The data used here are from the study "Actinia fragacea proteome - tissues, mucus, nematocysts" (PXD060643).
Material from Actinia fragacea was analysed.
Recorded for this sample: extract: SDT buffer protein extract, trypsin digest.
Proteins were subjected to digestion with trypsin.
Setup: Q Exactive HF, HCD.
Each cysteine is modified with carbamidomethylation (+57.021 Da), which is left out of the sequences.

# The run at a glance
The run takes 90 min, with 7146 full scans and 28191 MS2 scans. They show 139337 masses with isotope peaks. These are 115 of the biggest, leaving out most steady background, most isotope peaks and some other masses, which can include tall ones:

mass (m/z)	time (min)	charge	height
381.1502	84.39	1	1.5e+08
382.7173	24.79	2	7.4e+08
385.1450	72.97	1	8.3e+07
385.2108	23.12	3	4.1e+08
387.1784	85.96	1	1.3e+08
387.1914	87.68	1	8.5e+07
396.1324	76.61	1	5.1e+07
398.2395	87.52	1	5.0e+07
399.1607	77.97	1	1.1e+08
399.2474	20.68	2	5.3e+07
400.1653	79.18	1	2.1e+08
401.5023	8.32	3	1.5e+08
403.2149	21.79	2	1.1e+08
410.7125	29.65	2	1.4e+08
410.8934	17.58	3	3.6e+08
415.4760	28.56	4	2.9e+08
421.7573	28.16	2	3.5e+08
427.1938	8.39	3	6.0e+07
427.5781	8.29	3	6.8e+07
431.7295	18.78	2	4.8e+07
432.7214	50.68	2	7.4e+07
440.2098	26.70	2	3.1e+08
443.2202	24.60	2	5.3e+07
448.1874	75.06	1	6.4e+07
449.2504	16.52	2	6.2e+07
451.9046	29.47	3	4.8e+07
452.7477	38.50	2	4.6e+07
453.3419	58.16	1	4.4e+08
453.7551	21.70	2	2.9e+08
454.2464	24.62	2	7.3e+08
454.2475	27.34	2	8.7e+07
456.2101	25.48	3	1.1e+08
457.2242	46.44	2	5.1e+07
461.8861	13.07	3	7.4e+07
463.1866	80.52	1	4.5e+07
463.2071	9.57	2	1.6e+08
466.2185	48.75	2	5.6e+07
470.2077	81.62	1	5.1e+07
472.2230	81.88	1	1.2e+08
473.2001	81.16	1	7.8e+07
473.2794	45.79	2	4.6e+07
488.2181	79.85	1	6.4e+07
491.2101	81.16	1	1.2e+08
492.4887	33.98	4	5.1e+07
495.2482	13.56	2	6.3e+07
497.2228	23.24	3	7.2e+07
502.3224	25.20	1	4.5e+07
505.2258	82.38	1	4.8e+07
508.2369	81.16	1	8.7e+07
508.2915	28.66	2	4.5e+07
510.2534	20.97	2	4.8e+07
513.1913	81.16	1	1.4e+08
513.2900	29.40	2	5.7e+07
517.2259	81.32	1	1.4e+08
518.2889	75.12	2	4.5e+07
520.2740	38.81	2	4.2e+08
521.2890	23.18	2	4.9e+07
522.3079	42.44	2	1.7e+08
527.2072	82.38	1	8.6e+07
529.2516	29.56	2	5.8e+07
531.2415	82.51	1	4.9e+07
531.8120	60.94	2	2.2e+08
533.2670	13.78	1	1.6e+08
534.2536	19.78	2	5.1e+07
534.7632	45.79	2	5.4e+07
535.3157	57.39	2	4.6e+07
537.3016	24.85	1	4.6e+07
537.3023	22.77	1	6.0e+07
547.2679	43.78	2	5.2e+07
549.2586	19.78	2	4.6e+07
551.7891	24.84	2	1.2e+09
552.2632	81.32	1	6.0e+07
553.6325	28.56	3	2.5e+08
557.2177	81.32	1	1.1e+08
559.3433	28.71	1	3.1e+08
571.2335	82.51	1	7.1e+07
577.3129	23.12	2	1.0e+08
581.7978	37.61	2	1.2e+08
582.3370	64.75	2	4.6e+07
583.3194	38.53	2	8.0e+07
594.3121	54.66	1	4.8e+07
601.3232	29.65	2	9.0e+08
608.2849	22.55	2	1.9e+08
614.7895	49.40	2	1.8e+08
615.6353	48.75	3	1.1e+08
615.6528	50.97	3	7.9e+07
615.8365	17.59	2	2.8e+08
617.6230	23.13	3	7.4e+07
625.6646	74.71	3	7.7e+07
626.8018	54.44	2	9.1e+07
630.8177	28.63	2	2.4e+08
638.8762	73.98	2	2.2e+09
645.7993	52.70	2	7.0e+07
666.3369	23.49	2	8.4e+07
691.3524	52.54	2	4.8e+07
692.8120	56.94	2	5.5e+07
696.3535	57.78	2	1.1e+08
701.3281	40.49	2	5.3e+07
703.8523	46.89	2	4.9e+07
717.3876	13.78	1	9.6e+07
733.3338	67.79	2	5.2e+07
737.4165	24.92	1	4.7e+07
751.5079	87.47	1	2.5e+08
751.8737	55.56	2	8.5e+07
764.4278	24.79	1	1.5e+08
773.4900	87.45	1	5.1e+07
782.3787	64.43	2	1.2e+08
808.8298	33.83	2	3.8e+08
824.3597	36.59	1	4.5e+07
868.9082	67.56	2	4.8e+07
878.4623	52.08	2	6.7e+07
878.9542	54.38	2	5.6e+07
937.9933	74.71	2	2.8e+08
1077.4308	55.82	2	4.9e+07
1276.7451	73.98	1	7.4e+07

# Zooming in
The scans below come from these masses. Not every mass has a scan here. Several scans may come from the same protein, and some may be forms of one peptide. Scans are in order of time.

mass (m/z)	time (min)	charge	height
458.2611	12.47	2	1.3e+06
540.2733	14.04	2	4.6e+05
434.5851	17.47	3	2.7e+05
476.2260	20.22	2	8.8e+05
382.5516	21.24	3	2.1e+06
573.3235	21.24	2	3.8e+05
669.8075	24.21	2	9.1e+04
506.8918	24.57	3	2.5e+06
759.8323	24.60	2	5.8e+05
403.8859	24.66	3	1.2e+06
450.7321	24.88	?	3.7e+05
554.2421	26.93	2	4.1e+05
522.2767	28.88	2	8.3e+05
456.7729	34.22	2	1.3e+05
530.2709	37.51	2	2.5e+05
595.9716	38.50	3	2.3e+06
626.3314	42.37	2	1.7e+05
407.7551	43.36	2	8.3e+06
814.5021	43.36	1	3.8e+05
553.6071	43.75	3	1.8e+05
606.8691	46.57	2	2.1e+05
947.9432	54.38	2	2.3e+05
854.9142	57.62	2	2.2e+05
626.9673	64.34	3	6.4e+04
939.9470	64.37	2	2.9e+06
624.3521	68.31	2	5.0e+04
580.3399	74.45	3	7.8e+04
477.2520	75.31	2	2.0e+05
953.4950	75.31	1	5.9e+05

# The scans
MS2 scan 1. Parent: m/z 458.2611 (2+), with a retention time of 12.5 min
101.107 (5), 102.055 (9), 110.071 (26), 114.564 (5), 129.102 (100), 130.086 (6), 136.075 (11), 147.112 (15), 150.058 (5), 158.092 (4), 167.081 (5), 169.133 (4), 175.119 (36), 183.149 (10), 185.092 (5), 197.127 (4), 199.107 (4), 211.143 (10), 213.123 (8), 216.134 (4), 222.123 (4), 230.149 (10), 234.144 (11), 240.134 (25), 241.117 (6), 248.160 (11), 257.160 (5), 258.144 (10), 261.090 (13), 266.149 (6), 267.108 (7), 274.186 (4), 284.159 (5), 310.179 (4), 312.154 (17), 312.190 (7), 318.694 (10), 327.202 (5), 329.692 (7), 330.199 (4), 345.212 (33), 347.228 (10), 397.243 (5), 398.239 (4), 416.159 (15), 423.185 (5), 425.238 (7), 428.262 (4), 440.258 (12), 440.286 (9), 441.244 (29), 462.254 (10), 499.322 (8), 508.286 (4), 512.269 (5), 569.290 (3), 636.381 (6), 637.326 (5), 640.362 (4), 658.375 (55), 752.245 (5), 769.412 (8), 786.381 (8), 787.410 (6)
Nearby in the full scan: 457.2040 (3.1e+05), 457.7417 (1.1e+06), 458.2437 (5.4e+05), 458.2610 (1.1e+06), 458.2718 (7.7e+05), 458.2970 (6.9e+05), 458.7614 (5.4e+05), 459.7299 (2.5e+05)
Ranking:
- KEPVDLSK (firm)
Assigned peaks: y1 = 147.112; y2 = 234.144; y3 = 347.228; y4 = 462.254; y6 = 658.375; y6²⁺ = 329.692; y7 = 787.410; b2 = 258.144; b5 = 569.290; b7 = 769.412; y1-H2O = 129.102; y1-NH3 = 130.086; y2-H2O = 216.134; y3-NH3 = 330.199; y6-H2O = 640.362; b2-H2O = 240.134; b2-NH3 = 241.117; a1 = 101.107; a2 = 230.149; a3 = 327.202; internal PVD = 312.154; internal PVDL = 425.238; internal PVDLS = 512.269; Imm-E = 102.055

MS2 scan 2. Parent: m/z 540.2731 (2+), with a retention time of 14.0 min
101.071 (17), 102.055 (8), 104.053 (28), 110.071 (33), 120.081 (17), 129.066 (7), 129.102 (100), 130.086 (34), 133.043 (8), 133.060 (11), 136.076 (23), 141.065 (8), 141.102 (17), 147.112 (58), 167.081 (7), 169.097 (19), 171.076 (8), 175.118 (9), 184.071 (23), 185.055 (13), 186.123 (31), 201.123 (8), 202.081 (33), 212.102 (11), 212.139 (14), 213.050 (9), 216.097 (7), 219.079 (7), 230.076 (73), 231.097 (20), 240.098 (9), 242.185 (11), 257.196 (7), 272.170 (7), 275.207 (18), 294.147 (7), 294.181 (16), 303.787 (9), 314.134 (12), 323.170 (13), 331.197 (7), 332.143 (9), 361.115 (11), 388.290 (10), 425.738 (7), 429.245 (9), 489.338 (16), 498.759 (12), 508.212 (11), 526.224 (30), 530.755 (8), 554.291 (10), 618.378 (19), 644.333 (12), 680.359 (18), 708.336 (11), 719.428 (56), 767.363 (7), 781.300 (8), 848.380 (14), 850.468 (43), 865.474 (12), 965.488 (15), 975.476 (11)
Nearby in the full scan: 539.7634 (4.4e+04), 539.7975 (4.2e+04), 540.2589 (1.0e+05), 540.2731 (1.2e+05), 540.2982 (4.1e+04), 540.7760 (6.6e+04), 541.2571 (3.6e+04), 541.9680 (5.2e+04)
Ranking:
- NDMTETLKK (firm)
Assigned peaks: y1 = 147.112; y2 = 275.207; y3 = 388.290; y4 = 489.338; y5 = 618.378; y6 = 719.428; y7 = 850.468; y7²⁺ = 425.738; y8 = 965.488; b2 = 230.076; b3 = 361.115; y1-H2O = 129.102; y1-NH3 = 130.086; y2-H2O = 257.196; b2-NH3 = 213.050; a2 = 202.081; internal TET-H2O = 314.134; internal TET = 332.143; Imm-E = 102.055; Imm-M = 104.053

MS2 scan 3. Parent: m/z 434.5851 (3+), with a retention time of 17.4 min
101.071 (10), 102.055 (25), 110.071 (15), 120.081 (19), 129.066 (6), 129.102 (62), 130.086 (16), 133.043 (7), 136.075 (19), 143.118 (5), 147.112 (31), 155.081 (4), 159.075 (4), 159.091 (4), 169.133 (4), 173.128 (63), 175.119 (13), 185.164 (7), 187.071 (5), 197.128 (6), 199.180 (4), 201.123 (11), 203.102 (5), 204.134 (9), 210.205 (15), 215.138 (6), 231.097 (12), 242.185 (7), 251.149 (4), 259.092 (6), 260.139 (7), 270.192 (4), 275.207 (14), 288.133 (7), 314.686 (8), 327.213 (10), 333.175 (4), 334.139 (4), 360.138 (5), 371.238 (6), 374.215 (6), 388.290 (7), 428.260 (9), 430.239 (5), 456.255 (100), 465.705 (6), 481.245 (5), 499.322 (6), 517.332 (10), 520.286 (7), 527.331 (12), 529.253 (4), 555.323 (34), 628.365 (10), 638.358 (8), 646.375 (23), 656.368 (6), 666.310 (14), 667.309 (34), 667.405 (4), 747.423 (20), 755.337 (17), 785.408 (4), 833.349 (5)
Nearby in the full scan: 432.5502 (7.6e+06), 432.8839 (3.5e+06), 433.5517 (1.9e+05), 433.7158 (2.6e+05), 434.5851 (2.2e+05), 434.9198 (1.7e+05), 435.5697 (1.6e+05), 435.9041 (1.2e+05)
Ranking:
- RLGEVTEELKK (firm)
Assigned peaks: y1 = 147.112; y2 = 275.207; y3 = 388.290; y4 = 517.332; y5 = 646.375; y6 = 747.423; y6²⁺ = 374.215; b2 = 270.192; b3 = 327.213; b4 = 456.255; b5 = 555.323; b6 = 656.368; b7 = 785.408; y1-H2O = 129.102; y1-NH3 = 130.086; y4-H2O = 499.322; y5-H2O = 628.365; y5-H2O²⁺ = 314.686; b6-H2O = 638.358; a4 = 428.260; a5 = 527.331; internal TEE = 360.138; Imm-E = 102.055

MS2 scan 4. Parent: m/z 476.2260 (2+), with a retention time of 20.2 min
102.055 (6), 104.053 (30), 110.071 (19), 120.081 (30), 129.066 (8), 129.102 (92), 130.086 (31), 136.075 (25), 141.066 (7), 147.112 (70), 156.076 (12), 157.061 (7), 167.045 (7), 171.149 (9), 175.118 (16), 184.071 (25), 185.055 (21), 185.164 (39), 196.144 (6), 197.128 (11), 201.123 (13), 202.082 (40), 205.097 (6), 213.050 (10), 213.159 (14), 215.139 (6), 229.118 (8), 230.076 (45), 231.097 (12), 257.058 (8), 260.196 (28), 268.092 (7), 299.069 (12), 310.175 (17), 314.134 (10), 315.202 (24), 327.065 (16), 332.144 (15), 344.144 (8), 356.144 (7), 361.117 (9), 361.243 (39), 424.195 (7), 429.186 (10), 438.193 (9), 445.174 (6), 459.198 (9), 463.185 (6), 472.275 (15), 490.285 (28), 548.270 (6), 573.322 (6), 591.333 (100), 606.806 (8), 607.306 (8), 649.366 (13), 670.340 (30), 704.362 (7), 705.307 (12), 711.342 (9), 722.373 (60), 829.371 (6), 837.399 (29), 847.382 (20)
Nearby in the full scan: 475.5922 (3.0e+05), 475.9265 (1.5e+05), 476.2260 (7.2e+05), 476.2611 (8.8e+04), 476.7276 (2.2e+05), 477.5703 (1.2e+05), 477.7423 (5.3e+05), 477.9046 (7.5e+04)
Compared with scan 2, the neutral mass is about 128.09 Da lighter. Recurring here: scan 2's b2, b3 and y1. Shifted by that mass: scan 2's y3 to 260.196 (y2 here), y4 to 361.243 (y3 here), y5 to 490.285 (y4 here), y6 to 591.333 (y5 here), y7 to 722.373 (y6 here).
Ranking:
- NDMTETLK (firm)
Assigned peaks: y1 = 147.112; y2 = 260.196; y3 = 361.243; y4 = 490.285; y5 = 591.333; y6 = 722.373; y7 = 837.399; b2 = 230.076; b3 = 361.117; y1-H2O = 129.102; y1-NH3 = 130.086; y4-H2O = 472.275; y5-H2O = 573.322; y6-H2O = 704.362; b2-NH3 = 213.050; a2 = 202.082; internal TL-H2O = 197.128; internal TL = 215.139; internal TE = 231.097; internal TET-H2O = 314.134; internal TET = 332.144; internal MTET = 463.185; Imm-E = 102.055; Imm-M = 104.053

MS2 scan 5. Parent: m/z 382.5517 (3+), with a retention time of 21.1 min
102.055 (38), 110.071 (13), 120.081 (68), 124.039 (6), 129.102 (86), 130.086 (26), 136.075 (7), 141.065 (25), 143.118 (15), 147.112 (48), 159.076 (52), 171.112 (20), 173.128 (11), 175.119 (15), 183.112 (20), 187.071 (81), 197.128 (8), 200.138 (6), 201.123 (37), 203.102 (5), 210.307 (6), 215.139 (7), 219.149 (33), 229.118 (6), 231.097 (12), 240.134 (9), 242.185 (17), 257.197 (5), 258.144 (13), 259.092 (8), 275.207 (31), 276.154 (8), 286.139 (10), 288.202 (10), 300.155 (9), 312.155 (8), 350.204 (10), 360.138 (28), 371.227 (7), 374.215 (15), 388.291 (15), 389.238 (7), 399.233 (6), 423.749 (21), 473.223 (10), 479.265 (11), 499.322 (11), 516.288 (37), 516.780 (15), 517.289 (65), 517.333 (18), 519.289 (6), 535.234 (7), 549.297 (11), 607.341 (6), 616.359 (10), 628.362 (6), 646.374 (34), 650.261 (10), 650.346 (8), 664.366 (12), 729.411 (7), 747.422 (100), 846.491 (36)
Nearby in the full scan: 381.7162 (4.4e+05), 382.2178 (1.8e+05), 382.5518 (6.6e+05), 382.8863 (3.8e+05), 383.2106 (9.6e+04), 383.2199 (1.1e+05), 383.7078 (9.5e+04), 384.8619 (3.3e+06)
Compared with scan 3, this peptide measures about 156.10 Da lighter. Shared peaks include scan 3's y1, y2, y3, y4, y5, y6 and y6²⁺. Shifted by that mass: that scan's b3 to 171.112 (b2 here), b4 to 300.155 (b3 here).
Ranking:
- LGEVTEELKK (firm)
Assigned peaks: y1 = 147.112; y2 = 275.207; y3 = 388.291; y4 = 517.333; y5 = 646.374; y6 = 747.422; y6²⁺ = 374.215; y7 = 846.491; y7²⁺ = 423.749; y9²⁺ = 516.780; b2 = 171.112; b3 = 300.155; y1-H2O = 129.102; y1-NH3 = 130.086; y2-H2O = 257.197; y4-H2O = 499.322; y5-H2O = 628.362; y6-H2O = 729.411; y8-H2O²⁺ = 479.265; a2 = 143.118; internal GEV = 286.139; internal TEE = 360.138; internal ELK = 371.227; internal TEEL = 473.223; Imm-E = 102.055

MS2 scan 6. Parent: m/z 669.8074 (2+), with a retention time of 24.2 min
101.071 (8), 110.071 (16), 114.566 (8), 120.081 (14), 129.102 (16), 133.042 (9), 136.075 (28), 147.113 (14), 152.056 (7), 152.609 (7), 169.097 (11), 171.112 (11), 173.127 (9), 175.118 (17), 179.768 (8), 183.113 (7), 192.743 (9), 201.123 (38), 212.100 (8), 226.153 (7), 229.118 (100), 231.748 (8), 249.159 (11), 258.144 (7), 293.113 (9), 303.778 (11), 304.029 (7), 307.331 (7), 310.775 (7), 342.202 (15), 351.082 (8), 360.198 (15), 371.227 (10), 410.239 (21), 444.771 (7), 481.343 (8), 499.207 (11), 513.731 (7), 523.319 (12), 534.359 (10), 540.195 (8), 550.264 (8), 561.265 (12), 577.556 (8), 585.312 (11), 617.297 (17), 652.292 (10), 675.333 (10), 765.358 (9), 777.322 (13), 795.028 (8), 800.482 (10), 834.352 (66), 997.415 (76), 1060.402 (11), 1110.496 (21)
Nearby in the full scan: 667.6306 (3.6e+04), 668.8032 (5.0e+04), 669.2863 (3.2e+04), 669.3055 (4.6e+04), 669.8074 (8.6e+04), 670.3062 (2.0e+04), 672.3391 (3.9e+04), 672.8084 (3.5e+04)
Ranking:
- VEIYGCQEGQR (firm)
Assigned peaks: y1 = 175.118; y3 = 360.198; y5 = 617.297; y6 = 777.322; y7 = 834.352; y8 = 997.415; y8²⁺ = 499.207; y9 = 1110.496; b2 = 229.118; b3 = 342.202; a2 = 201.123; Imm-Q = 101.071; Imm-C(cam) = 133.042; Imm-Y = 136.075

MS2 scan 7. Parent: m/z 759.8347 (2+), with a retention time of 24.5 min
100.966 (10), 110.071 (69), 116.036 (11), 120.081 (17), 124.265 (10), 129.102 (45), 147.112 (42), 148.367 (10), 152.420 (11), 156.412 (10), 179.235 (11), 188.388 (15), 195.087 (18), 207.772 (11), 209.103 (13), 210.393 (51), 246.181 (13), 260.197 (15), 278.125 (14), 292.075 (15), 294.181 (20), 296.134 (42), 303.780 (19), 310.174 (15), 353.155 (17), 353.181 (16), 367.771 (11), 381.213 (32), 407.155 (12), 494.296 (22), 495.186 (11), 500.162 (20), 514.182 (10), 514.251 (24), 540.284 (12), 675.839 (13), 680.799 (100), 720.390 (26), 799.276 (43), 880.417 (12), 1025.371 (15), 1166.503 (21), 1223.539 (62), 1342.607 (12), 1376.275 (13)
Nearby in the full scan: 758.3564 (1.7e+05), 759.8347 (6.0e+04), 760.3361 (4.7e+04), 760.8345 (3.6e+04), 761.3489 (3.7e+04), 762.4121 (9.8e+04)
Ranking:
- SAHGGNDCPELSFK (firm)
Assigned peaks: y1 = 147.112; y2 = 294.181; y3 = 381.213; y4 = 494.296; y6 = 720.390; y7 = 880.417; y10 = 1166.503; y11 = 1223.539; y12²⁺ = 680.799; b3 = 296.134; b4 = 353.155; b8 = 799.276; b10 = 1025.371; y1-H2O = 129.102; b3-H2O = 278.125; internal HG = 195.087; internal AH = 209.103; Imm-H = 110.071; Imm-F = 120.081

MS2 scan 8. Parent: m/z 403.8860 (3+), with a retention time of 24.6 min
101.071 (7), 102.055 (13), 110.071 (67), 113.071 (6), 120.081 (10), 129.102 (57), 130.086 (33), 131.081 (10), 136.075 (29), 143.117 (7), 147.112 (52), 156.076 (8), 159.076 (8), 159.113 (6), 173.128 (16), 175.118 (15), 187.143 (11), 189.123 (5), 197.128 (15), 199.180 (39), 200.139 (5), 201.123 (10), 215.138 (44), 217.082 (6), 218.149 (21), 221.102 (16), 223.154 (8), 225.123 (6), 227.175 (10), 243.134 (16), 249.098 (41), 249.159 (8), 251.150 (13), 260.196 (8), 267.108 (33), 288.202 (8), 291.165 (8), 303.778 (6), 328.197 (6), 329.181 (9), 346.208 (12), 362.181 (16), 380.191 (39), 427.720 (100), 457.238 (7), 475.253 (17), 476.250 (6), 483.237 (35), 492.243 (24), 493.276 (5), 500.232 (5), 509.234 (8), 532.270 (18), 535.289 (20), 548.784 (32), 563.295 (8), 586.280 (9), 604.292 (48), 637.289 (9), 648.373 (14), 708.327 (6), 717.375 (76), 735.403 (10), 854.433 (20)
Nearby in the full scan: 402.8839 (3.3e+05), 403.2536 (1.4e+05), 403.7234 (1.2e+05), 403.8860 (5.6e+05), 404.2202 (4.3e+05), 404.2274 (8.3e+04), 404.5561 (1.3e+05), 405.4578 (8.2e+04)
Ranking:
- LLEHLEEQAK (firm)
Assigned peaks: y1 = 147.112; y2 = 218.149; y3 = 346.208; y4 = 475.253; y5 = 604.292; y6 = 717.375; y7 = 854.433; y7²⁺ = 427.720; y8²⁺ = 492.243; y9²⁺ = 548.784; b2 = 227.175; b4 = 493.276; b6 = 735.403; b9²⁺ = 532.270; y1-H2O = 129.102; y1-NH3 = 130.086; y2-H2O = 200.139; y2-NH3 = 201.123; y3-H2O = 328.197; y3-NH3 = 329.181; y4-H2O = 457.238; y5-H2O = 586.280; y8-H2O²⁺ = 483.237; a2 = 199.180; internal LE-CO = 215.138; internal HL-CO = 223.154; internal LE-H2O = 225.123; internal LE = 243.134; internal EH-H2O = 249.098; internal HL = 251.150; internal EH = 267.108; internal LEH-H2O = 362.181; internal LEH = 380.191; internal LEEQ = 500.232; internal EHLE = 509.234; Imm-Q = 101.071; Imm-E = 102.055; Imm-H = 110.071

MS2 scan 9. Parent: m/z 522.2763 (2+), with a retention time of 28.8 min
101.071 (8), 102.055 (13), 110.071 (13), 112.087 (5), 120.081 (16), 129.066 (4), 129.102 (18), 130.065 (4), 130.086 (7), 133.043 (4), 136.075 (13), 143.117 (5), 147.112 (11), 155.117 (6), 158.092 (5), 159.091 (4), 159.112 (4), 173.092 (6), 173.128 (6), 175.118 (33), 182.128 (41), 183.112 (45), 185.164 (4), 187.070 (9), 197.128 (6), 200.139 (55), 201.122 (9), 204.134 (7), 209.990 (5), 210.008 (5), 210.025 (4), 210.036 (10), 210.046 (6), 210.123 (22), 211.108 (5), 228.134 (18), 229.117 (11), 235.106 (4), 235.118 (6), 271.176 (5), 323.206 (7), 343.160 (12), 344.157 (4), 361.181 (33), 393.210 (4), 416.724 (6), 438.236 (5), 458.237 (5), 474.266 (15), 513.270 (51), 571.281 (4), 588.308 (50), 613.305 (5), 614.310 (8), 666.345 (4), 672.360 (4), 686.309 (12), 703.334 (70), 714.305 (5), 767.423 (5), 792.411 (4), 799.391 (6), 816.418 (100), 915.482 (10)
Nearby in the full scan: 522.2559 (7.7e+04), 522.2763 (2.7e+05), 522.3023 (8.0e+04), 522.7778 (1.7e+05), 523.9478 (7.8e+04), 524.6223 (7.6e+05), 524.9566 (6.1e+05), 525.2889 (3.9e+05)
Ranking:
- QVLDNLGER (firm)
Assigned peaks: y1 = 175.118; y3 = 361.181; y4 = 474.266; y5 = 588.308; y6 = 703.334; y7 = 816.418; y8 = 915.482; b2 = 228.134; y1-NH3 = 158.092; y3-NH3 = 344.157; y5-NH3 = 571.281; y6-NH3 = 686.309; y7-NH3 = 799.391; b2-H2O = 210.123; b2-NH3 = 211.108; b3-H2O = 323.206; b4-H2O = 438.236; b6-NH3 = 666.345; a1 = 101.071; a2 = 200.139; precursor-H2O²⁺ = 513.270; internal GE = 187.070; internal LD-CO = 201.122; internal LD = 229.117; internal LDN = 343.160; Imm-E = 102.055; Imm-R-NH3 = 112.087

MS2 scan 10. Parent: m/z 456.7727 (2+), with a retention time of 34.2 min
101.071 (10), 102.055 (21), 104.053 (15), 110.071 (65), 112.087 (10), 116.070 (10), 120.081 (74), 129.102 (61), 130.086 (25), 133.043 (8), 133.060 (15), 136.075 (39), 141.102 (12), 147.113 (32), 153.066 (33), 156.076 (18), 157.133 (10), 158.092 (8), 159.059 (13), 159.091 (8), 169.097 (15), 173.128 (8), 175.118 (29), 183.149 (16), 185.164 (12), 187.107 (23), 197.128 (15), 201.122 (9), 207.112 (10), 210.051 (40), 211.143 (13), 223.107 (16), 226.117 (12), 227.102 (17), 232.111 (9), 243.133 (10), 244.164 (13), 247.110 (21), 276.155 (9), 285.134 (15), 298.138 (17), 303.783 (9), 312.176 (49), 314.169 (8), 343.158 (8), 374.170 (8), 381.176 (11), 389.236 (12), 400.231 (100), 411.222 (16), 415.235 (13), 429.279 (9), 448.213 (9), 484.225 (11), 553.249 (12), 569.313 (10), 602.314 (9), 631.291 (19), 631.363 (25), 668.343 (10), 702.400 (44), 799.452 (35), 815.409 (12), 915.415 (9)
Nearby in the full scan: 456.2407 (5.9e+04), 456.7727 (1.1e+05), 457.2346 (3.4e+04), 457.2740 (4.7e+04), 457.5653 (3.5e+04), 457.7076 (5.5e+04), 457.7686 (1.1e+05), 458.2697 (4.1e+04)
Ranking:
- LPAEILEK (firm)
Assigned peaks: y1 = 147.113; y2 = 276.155; y3 = 389.236; y5 = 631.363; y6 = 702.400; y7 = 799.452; y7²⁺ = 400.231; b2 = 211.143; b4 = 411.222; y1-H2O = 129.102; y1-NH3 = 130.086; a2 = 183.149; internal PAE = 298.138; internal AEI = 314.169; Imm-E = 102.055

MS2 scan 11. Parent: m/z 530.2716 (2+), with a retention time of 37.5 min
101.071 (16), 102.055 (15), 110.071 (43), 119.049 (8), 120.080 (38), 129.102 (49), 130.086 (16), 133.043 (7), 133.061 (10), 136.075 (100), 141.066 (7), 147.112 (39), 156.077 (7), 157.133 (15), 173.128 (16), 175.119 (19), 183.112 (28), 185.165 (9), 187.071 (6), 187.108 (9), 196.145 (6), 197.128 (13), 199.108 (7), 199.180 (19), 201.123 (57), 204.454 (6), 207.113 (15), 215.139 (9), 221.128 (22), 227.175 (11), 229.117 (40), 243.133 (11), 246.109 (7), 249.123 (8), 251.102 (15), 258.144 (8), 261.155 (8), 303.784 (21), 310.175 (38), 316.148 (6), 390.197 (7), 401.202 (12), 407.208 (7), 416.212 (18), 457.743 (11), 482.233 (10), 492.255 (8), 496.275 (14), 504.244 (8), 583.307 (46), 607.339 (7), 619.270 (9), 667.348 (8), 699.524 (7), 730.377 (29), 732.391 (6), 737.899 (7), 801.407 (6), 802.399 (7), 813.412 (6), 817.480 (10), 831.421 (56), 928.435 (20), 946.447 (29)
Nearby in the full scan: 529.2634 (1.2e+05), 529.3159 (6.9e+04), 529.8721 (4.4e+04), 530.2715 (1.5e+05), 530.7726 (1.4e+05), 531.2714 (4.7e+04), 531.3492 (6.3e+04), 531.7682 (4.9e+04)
Ranking:
- LDTFSSVYK (firm)
Assigned peaks: y1 = 147.112; y2 = 310.175; y4 = 496.275; y5 = 583.307; y6 = 730.377; y7 = 831.421; y7²⁺ = 416.212; y8 = 946.447; b2 = 229.117; y1-H2O = 129.102; y1-NH3 = 130.086; y7-H2O = 813.412; y7-H2O²⁺ = 407.208; y8-H2O = 928.435; a2 = 201.123; internal SV = 187.108; internal TF-CO = 221.128; internal TF = 249.123; Imm-F = 120.080; Imm-Y = 136.075

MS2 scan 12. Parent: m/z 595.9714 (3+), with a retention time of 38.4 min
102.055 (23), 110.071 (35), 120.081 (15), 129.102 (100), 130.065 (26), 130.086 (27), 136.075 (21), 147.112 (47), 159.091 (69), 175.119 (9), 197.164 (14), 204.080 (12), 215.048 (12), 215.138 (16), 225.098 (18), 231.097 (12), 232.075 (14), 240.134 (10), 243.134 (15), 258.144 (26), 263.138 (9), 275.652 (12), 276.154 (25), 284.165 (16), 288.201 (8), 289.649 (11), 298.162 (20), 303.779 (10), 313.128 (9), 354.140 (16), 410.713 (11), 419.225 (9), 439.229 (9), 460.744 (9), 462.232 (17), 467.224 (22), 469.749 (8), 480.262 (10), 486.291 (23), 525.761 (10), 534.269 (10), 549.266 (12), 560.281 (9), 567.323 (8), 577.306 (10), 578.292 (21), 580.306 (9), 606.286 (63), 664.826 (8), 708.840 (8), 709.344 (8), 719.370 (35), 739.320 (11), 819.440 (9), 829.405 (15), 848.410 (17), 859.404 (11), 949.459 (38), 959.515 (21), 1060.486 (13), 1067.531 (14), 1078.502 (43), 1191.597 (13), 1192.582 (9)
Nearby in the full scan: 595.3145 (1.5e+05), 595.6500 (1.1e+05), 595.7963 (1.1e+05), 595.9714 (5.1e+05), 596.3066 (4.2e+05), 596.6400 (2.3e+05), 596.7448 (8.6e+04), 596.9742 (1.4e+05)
Ranking:
- KLESHIETEIGSWEK (firm)
Assigned peaks: y1 = 147.112; y2 = 276.154; y3 = 462.232; y4 = 549.266; y5 = 606.286; y6 = 719.370; y7 = 848.410; y8 = 949.459; y9 = 1078.502; y11²⁺ = 664.826; y14²⁺ = 829.405; b5²⁺ = 298.162; b7²⁺ = 419.225; b8²⁺ = 469.749; b9 = 1067.531; b9²⁺ = 534.269; y1-H2O = 129.102; y1-NH3 = 130.086; y2-H2O = 258.144; y9-H2O = 1060.486; b5-H2O = 577.306; b5-NH3 = 578.292; b5-NH3²⁺ = 289.649; b7-H2O = 819.440; b7-NH3²⁺ = 410.713; b8-H2O²⁺ = 460.744; b9-NH3²⁺ = 525.761; internal LE-CO = 215.138; internal SH = 225.098; internal ET = 231.097; internal LE = 243.134; internal ESH = 354.140; internal LESH = 467.224; Imm-E = 102.055; Imm-H = 110.071; Imm-W = 159.091

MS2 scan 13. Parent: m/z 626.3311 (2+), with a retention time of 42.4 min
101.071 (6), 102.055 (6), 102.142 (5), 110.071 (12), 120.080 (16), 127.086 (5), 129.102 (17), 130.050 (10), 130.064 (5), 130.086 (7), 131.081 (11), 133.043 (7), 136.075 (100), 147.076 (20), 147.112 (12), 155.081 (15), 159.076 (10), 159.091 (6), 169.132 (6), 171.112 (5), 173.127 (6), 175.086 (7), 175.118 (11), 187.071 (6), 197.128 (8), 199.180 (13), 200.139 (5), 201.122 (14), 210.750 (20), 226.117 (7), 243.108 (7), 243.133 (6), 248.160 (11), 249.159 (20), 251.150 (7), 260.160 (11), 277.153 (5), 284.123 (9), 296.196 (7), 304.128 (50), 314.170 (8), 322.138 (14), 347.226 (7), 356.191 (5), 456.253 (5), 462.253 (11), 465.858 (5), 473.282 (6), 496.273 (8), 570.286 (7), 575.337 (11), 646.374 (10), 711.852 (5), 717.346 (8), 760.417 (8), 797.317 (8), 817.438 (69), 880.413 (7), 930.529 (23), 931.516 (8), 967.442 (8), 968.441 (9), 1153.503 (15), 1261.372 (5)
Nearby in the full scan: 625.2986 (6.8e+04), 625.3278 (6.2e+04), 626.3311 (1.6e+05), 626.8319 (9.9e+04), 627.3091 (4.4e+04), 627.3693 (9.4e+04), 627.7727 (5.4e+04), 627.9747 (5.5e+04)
Ranking:
- GTYIGNALDVTK (firm)
Assigned peaks: y1 = 147.112; y2 = 248.160; y3 = 347.226; y4 = 462.253; y5 = 575.337; y6 = 646.374; y7 = 760.417; y8 = 817.438; y9 = 930.529; b2 = 159.076; b3 = 322.138; y1-H2O = 129.102; y1-NH3 = 130.086; b3-H2O = 304.128; a2 = 131.081; internal IG = 171.112; internal VT-CO = 173.127; internal VT = 201.122; internal GNA = 243.108; internal YI-CO = 249.159; internal YI = 277.153; internal IGNA = 356.191; Imm-Y = 136.075

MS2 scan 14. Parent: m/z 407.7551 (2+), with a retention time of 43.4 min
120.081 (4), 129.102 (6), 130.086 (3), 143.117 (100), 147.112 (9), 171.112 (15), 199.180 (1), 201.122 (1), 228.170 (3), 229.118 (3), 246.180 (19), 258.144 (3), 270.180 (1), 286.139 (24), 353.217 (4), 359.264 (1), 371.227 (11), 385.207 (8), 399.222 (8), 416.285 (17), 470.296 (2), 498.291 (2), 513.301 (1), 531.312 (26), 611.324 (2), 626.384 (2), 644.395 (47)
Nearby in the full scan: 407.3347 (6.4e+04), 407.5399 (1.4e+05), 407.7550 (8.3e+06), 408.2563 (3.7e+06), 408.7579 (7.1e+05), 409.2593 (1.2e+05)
Ranking:
- GIIDGIVK (firm)
Assigned peaks: y1 = 147.112; y2 = 246.180; y3 = 359.264; y4 = 416.285; y5 = 531.312; y6 = 644.395; b2 = 171.112; b4 = 399.222; y1-H2O = 129.102; y1-NH3 = 130.086; y2-H2O = 228.170; y5-H2O = 513.301; y6-H2O = 626.384; a2 = 143.117; a4 = 371.227; internal ID-CO = 201.122; internal ID = 229.118; internal GIV = 270.180; internal IDG = 286.139; internal DGIV = 385.207

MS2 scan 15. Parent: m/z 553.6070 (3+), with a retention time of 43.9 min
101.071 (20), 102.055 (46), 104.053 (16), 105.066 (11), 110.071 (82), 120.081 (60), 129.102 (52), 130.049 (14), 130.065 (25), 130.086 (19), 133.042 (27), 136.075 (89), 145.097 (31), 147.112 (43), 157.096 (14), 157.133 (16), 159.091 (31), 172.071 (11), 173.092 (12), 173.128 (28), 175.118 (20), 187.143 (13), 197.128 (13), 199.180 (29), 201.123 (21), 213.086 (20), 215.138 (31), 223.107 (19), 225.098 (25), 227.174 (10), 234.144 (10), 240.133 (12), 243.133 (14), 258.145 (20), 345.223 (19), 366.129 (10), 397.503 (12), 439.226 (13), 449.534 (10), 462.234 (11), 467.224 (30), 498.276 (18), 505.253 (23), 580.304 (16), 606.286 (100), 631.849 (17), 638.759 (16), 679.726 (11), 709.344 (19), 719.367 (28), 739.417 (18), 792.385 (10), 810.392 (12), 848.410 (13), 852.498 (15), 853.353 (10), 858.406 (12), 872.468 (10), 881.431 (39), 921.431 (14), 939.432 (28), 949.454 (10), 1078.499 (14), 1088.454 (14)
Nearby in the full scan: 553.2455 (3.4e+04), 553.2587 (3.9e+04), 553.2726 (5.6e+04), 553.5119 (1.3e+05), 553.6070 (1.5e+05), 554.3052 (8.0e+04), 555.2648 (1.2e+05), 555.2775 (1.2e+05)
Ranking:
- LESHIETEIGSWEK at M+1 (firm)
Assigned peaks: y1 = 147.112; y3 = 462.234; y5 = 606.286; y6 = 719.367; y7 = 848.410; y8 = 949.454; y9 = 1078.499; b2 = 243.133; b4 = 467.224; b5 = 580.304; b6 = 709.344; b7 = 810.392; b8 = 939.432; y1-H2O = 129.102; y1-NH3 = 130.086; y2-H2O = 258.145; y2-NH3²⁺ = 130.065; y3-NH3²⁺ = 223.107; b7-H2O = 792.385; b8-H2O = 921.431; a2 = 215.138; a4 = 439.226; Imm-E = 102.055; Imm-H = 110.071; Imm-W = 159.091

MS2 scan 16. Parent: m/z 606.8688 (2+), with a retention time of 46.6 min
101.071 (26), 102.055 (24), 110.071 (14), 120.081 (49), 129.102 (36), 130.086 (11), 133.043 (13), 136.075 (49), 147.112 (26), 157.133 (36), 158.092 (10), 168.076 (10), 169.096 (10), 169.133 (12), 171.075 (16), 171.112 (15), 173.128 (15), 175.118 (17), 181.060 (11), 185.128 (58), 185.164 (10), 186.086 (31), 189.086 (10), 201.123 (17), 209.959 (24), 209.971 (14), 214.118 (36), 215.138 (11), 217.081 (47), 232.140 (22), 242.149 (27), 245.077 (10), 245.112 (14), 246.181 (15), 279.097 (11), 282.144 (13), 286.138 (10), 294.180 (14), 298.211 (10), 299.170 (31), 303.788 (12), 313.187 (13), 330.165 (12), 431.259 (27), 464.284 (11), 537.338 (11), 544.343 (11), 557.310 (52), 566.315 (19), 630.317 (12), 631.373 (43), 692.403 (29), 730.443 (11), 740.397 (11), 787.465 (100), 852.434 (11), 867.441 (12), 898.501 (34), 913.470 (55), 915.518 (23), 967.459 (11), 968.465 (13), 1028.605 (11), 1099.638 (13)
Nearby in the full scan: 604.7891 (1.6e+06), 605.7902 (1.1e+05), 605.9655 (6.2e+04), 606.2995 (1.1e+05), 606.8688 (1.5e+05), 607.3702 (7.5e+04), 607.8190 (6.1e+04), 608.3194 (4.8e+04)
Ranking:
- IALQGVSLGQVK (firm)
Assigned peaks: y1 = 147.112; y2 = 246.181; y4 = 431.259; y5 = 544.343; y6 = 631.373; y7 = 730.443; y8 = 787.465; y9 = 915.518; y10 = 1028.605; y11 = 1099.638; b2 = 185.128; b3 = 298.211; y1-H2O = 129.102; y1-NH3 = 130.086; y9-NH3 = 898.501; a2 = 157.133; internal LQG = 299.170; internal ALQ = 313.187; Imm-Q = 101.071

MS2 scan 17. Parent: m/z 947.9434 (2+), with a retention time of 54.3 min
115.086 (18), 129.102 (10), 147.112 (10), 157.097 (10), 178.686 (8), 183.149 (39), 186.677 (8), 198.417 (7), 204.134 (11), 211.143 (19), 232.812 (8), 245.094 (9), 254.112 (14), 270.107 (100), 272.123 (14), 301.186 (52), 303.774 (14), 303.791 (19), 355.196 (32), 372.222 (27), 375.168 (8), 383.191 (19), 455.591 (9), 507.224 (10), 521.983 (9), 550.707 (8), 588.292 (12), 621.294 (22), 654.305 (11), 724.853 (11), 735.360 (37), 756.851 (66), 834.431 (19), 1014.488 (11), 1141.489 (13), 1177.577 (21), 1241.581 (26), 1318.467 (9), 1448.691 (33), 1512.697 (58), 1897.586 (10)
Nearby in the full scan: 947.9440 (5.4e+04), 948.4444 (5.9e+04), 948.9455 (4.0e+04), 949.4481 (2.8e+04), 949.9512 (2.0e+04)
Ranking:
- GN(deam)PLPSSPM(ox)YVFTDAPGK (good)
- GN(deam)PLPSSP(ox)MYVFTDAPGK (speculative)
Same sequence; the site is what is uncertain.
Assigned peaks for the leading candidate: y1 = 147.112; y2 = 204.134; y3 = 301.186; y4 = 372.222; y6 = 588.292; y7 = 735.360; y8 = 834.431; y11 = 1241.581; y11²⁺ = 621.294; y14 = 1512.697; y14²⁺ = 756.851; b3 = 270.107; b4 = 383.191; b7 = 654.305; y1-H2O = 129.102; y4-NH3 = 355.196; y11-CH4SO = 1177.577; y14-CH4SO = 1448.691; y14-CH4SO²⁺ = 724.853; internal PL-CO = 183.149; internal PL = 211.143; internal PM(ox) = 245.094; internal PSS-H2O = 254.112; internal PSS = 272.123; internal PM(ox)YV = 507.224

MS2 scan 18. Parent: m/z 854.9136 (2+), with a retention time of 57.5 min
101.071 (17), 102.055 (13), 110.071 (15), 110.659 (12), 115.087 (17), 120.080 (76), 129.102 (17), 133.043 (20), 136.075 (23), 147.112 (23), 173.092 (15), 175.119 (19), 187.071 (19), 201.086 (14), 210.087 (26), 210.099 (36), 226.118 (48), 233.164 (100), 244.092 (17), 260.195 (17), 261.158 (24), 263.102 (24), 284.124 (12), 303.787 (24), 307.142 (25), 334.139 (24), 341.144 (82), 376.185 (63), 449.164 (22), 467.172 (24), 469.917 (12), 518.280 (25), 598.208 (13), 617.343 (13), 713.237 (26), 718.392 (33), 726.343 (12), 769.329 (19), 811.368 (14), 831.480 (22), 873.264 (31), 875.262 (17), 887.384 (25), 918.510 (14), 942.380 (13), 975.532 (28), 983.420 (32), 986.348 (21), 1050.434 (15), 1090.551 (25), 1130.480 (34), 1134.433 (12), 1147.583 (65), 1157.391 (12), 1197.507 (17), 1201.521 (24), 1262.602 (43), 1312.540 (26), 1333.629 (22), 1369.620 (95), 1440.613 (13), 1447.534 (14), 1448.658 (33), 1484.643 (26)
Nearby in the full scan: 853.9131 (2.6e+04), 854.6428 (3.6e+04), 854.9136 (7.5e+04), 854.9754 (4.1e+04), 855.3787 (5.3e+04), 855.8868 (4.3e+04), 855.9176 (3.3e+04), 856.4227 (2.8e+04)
Ranking:
- IFDADGN(deam)GSITVEELK (firm)
Assigned peaks: y1 = 147.112; y2 = 260.195; y4 = 518.280; y5 = 617.343; y6 = 718.392; y7 = 831.480; y8 = 918.510; y9 = 975.532; y10 = 1090.551; y11 = 1147.583; y12 = 1262.602; y13 = 1333.629; y14 = 1448.658; b2 = 261.158; b3 = 376.185; y1-H2O = 129.102; a2 = 233.164; internal ADG = 244.092; internal FDA = 334.139; internal FDAD = 449.164; Imm-E = 102.055; Imm-F = 120.080

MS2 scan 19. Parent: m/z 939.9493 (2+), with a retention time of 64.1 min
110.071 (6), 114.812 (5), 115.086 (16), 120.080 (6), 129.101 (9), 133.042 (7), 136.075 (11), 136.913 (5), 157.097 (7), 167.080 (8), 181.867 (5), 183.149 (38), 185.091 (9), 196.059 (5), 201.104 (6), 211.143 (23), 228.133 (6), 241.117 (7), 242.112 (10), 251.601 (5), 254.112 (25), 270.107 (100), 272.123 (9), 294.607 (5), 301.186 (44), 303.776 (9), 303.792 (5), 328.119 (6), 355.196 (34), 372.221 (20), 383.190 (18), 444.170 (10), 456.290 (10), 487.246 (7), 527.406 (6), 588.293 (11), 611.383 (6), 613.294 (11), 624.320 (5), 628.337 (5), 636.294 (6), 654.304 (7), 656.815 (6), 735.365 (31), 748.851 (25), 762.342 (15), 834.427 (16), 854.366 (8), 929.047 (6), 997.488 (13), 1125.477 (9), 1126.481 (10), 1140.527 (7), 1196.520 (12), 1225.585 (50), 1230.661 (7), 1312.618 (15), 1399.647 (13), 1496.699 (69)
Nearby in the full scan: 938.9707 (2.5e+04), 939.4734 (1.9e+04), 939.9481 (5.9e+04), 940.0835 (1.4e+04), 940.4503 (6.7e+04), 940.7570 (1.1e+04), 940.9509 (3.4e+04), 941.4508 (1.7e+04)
Against scan 17, the neutral mass is about 15.99 Da lighter. Shared peaks include that scan's b3, b4, b7, y3, y4, y6, y7 and y8. Shifted by that mass, divided by the ion's charge: scan 17's y11 to 1225.585, y11²⁺ to 613.294, y14 to 1496.699, y14²⁺ to 748.851.
Ranking:
- GN(deam)PLPSSPMYVFTDAPGK (good)
Assigned peaks: y3 = 301.186; y4 = 372.221; y5 = 487.246; y6 = 588.293; y7 = 735.365; y8 = 834.427; y9 = 997.488; y11 = 1225.585; y11²⁺ = 613.294; y12 = 1312.618; y12²⁺ = 656.815; y13 = 1399.647; y14 = 1496.699; y14²⁺ = 748.851; b3 = 270.107; b4 = 383.190; b7 = 654.304; y1-H2O = 129.101; y4-NH3 = 355.196; b7-H2O = 636.294; a3 = 242.112; internal PS-CO = 157.097; internal PS-H2O = 167.080; internal PL-CO = 183.149; internal PS = 185.091; internal PL = 211.143; internal PSS-H2O = 254.112; internal PSS = 272.123; Imm-F = 120.080; Imm-Y = 136.075

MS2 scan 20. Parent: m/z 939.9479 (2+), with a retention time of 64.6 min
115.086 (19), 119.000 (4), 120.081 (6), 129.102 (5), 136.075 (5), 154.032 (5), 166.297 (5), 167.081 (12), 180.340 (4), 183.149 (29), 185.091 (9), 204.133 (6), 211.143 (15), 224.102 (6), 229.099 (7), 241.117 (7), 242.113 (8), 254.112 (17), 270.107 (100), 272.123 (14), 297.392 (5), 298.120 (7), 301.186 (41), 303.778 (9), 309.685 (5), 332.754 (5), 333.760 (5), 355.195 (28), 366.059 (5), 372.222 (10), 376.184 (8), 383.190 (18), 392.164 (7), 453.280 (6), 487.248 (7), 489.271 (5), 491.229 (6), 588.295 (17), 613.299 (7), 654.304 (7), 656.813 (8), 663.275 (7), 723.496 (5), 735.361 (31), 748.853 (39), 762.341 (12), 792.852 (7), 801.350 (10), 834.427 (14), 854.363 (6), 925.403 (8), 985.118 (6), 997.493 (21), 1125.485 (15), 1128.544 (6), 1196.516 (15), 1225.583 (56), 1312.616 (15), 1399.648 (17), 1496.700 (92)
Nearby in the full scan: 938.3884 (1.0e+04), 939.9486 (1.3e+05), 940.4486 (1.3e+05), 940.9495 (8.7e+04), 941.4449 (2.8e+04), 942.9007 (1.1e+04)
The same precursor as scan 19. The peaks in common include scan 19's y9, y11, y11²⁺, y12, y12²⁺, y13, y14 and y14²⁺.
Ranking:
- GN(deam)PLPSSPMYVFTDAPGK (good)
Assigned peaks: y2 = 204.133; y3 = 301.186; y4 = 372.222; y5 = 487.248; y6 = 588.295; y7 = 735.361; y8 = 834.427; y9 = 997.493; y11 = 1225.583; y11²⁺ = 613.299; y12 = 1312.616; y12²⁺ = 656.813; y13 = 1399.648; y14 = 1496.700; y14²⁺ = 748.853; b3 = 270.107; b4 = 383.190; b7 = 654.304; y1-H2O = 129.102; y4-NH3 = 355.195; a3 = 242.113; internal PS-H2O = 167.081; internal PL-CO = 183.149; internal PS = 185.091; internal PL = 211.143; internal PM = 229.099; internal PSS-H2O = 254.112; internal PSS = 272.123; internal PMY = 392.164; internal PMYV = 491.229; internal PSSPMY = 663.275; Imm-F = 120.081; Imm-Y = 136.075

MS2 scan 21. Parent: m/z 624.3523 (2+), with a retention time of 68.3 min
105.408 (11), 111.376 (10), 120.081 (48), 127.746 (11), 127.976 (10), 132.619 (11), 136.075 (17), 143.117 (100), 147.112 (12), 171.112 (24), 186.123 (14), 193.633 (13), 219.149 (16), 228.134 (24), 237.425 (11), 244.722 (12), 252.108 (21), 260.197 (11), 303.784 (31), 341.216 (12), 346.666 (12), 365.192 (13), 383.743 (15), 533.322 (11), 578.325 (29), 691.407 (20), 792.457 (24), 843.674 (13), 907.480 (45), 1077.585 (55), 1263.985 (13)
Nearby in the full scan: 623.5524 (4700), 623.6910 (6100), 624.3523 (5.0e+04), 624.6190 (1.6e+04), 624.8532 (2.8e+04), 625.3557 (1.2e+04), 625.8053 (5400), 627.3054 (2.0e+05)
Ranking:
- GIGLDTIGNFIK (firm)
Assigned peaks: y1 = 147.112; y2 = 260.197; y5 = 578.325; y6 = 691.407; y7 = 792.457; y8 = 907.480; y10 = 1077.585; b2 = 171.112; b3 = 228.134; b4 = 341.216; a2 = 143.117; Imm-F = 120.081

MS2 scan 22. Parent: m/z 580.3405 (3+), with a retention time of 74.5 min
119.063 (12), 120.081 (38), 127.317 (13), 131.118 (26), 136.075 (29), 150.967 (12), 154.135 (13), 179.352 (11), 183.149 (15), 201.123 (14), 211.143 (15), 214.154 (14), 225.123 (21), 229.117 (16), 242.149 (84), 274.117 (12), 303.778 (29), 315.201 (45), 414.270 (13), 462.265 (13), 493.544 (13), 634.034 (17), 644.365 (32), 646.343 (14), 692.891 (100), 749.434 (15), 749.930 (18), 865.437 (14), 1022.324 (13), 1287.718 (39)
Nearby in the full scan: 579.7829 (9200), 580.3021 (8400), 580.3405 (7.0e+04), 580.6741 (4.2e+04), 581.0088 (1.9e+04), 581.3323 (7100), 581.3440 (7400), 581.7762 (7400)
Ranking: none found

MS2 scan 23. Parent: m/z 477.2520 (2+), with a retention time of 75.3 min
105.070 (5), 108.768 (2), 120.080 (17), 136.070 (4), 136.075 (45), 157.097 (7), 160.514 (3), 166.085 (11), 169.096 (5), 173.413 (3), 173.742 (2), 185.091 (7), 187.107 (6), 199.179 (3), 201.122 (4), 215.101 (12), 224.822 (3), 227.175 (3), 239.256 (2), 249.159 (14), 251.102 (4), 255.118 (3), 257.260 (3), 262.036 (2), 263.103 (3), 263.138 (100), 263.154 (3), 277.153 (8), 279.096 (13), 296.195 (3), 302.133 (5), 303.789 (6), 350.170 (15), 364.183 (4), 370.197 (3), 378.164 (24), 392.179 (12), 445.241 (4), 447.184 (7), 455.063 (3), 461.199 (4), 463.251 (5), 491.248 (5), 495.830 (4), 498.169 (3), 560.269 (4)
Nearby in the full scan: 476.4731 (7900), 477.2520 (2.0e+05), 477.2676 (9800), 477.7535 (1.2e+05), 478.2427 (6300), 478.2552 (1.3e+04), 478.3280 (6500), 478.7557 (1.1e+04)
Ranking:
- VDYILSPF (firm)
Assigned peaks: y1 = 166.085; y2 = 263.138; y3 = 350.170; y4 = 463.251; b2 = 215.101; b3 = 378.164; b4 = 491.248; y4-H2O = 445.241; a2 = 187.107; internal SP-CO = 157.097; internal SP = 185.091; internal IL-CO = 199.179; internal LS = 201.122; internal IL = 227.175; internal YI-CO = 249.159; internal DY-CO = 251.102; internal YI = 277.153; internal DY = 279.096; internal DYI = 392.179; Imm-F = 120.080; Imm-Y = 136.075

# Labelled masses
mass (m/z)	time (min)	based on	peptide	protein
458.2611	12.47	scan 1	KEPVDLSK	Tropomodulin-1-like (A0A6P8IEN3)
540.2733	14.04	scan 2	NDMTETLKK	Ribosome-binding protein 1-like (A0A6P8IH09)
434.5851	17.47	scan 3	RLGEVTEELKK	Ribosome-binding protein 1-like (A0A6P8IH09)
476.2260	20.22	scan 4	NDMTETLK	Ribosome-binding protein 1-like (A0A6P8IH09)
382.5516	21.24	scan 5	LGEVTEELKK	Ribosome-binding protein 1-like (A0A6P8IH09)
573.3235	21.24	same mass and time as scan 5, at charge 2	LGEVTEELKK	Ribosome-binding protein 1-like (A0A6P8IH09)
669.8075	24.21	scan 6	VEIYGCQEGQR	Uncharacterized protein LOC116289133 (A0A6P8H652)
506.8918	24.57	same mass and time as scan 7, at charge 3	SAHGGNDCPELSFK	Hemicentin-1-like (A0A6P8I0R0)
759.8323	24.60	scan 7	SAHGGNDCPELSFK	Hemicentin-1-like (A0A6P8I0R0)
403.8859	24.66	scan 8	LLEHLEEQAK	Tropomodulin-1-like (A0A6P8IEN3)
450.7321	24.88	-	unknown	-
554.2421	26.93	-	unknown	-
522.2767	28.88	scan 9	QVLDNLGER	Calmodulin-like (A0A6P8IVY9)
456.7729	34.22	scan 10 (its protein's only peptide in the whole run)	LPAEILEK	Nucleolar protein 7-like (A0A6P8HVG2) (rests on one peptide)
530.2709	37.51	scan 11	LDTFSSVYK	40S ribosomal protein S7 (A0A6P8HXZ5)
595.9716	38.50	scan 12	KLESHIETEIGSWEK	Ribosome-binding protein 1-like (A0A6P8IH09)
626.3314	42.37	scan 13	GTYIGNALDVTK	Uncharacterized protein LOC116307834 (A0A6P8J886)
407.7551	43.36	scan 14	GIIDGIVK	Hemicentin-1-like (A0A6P8I0R0)
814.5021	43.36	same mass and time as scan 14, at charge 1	GIIDGIVK	Hemicentin-1-like (A0A6P8I0R0)
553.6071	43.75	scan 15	LESHIETEIGSWEK at M+1	Ribosome-binding protein 1-like (A0A6P8IH09)
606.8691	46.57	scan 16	IALQGVSLGQVK	Uncharacterized protein LOC116289133 (A0A6P8H652)
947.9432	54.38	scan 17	GN(deam)PLPSSPM(ox)YVFTDAPGK (site uncertain)	Hemicentin-1-like (A0A6P8I0R0)
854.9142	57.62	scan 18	IFDADGN(deam)GSITVEELK	Calmodulin-like (A0A6P8IVY9)
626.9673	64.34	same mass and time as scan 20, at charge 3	GN(deam)PLPSSPMYVFTDAPGK	Hemicentin-1-like (A0A6P8I0R0)
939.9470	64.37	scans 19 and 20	GN(deam)PLPSSPMYVFTDAPGK	Hemicentin-1-like (A0A6P8I0R0)
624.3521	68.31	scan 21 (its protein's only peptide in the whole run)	GIGLDTIGNFIK	Uncharacterized protein LOC116298457 isoform X1 (A0A6P8ICP8) (rests on one peptide)
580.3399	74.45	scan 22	unknown	-
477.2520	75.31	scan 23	VDYILSPF	Hemicentin-1-like (A0A6P8I0R0)
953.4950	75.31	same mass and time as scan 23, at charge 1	VDYILSPF	Hemicentin-1-like (A0A6P8I0R0)

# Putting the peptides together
- Scans 1 and 8: 2 peptides of Tropomodulin-1-like (LOC116299878, A0A6P8IEN3, Actinia tenebrosa). These scans cover residues 8-15 and 70-79 of its 389 residues.
- Scans 2, 3, 4, 5, 12 and 15: 6 peptides of Ribosome-binding protein 1-like (LOC116301044, A0A6P8IH09, Actinia tenebrosa). These scans cover residues 263-271, 452-462 and 827-841 of its 1109 residues.
- Scans 6 and 16: 2 peptides of Uncharacterized protein LOC116289133 (LOC116289133, A0A6P8H652, Actinia tenebrosa). These scans cover residues 500-510 and 735-746 of its 821 residues.
- Scans 7, 14, 17, 19, 20 and 23: 4 peptides of Hemicentin-1-like (LOC116297261, A0A6P8I0R0, Actinia tenebrosa). These scans cover residues 604-611 and 638-677 of its 1064 residues.
- Scans 9 and 18: 2 peptides of Calmodulin-like (LOC116305663, A0A6P8IVY9, Actinia tenebrosa). These scans cover residues 92-116 of its 154 residues.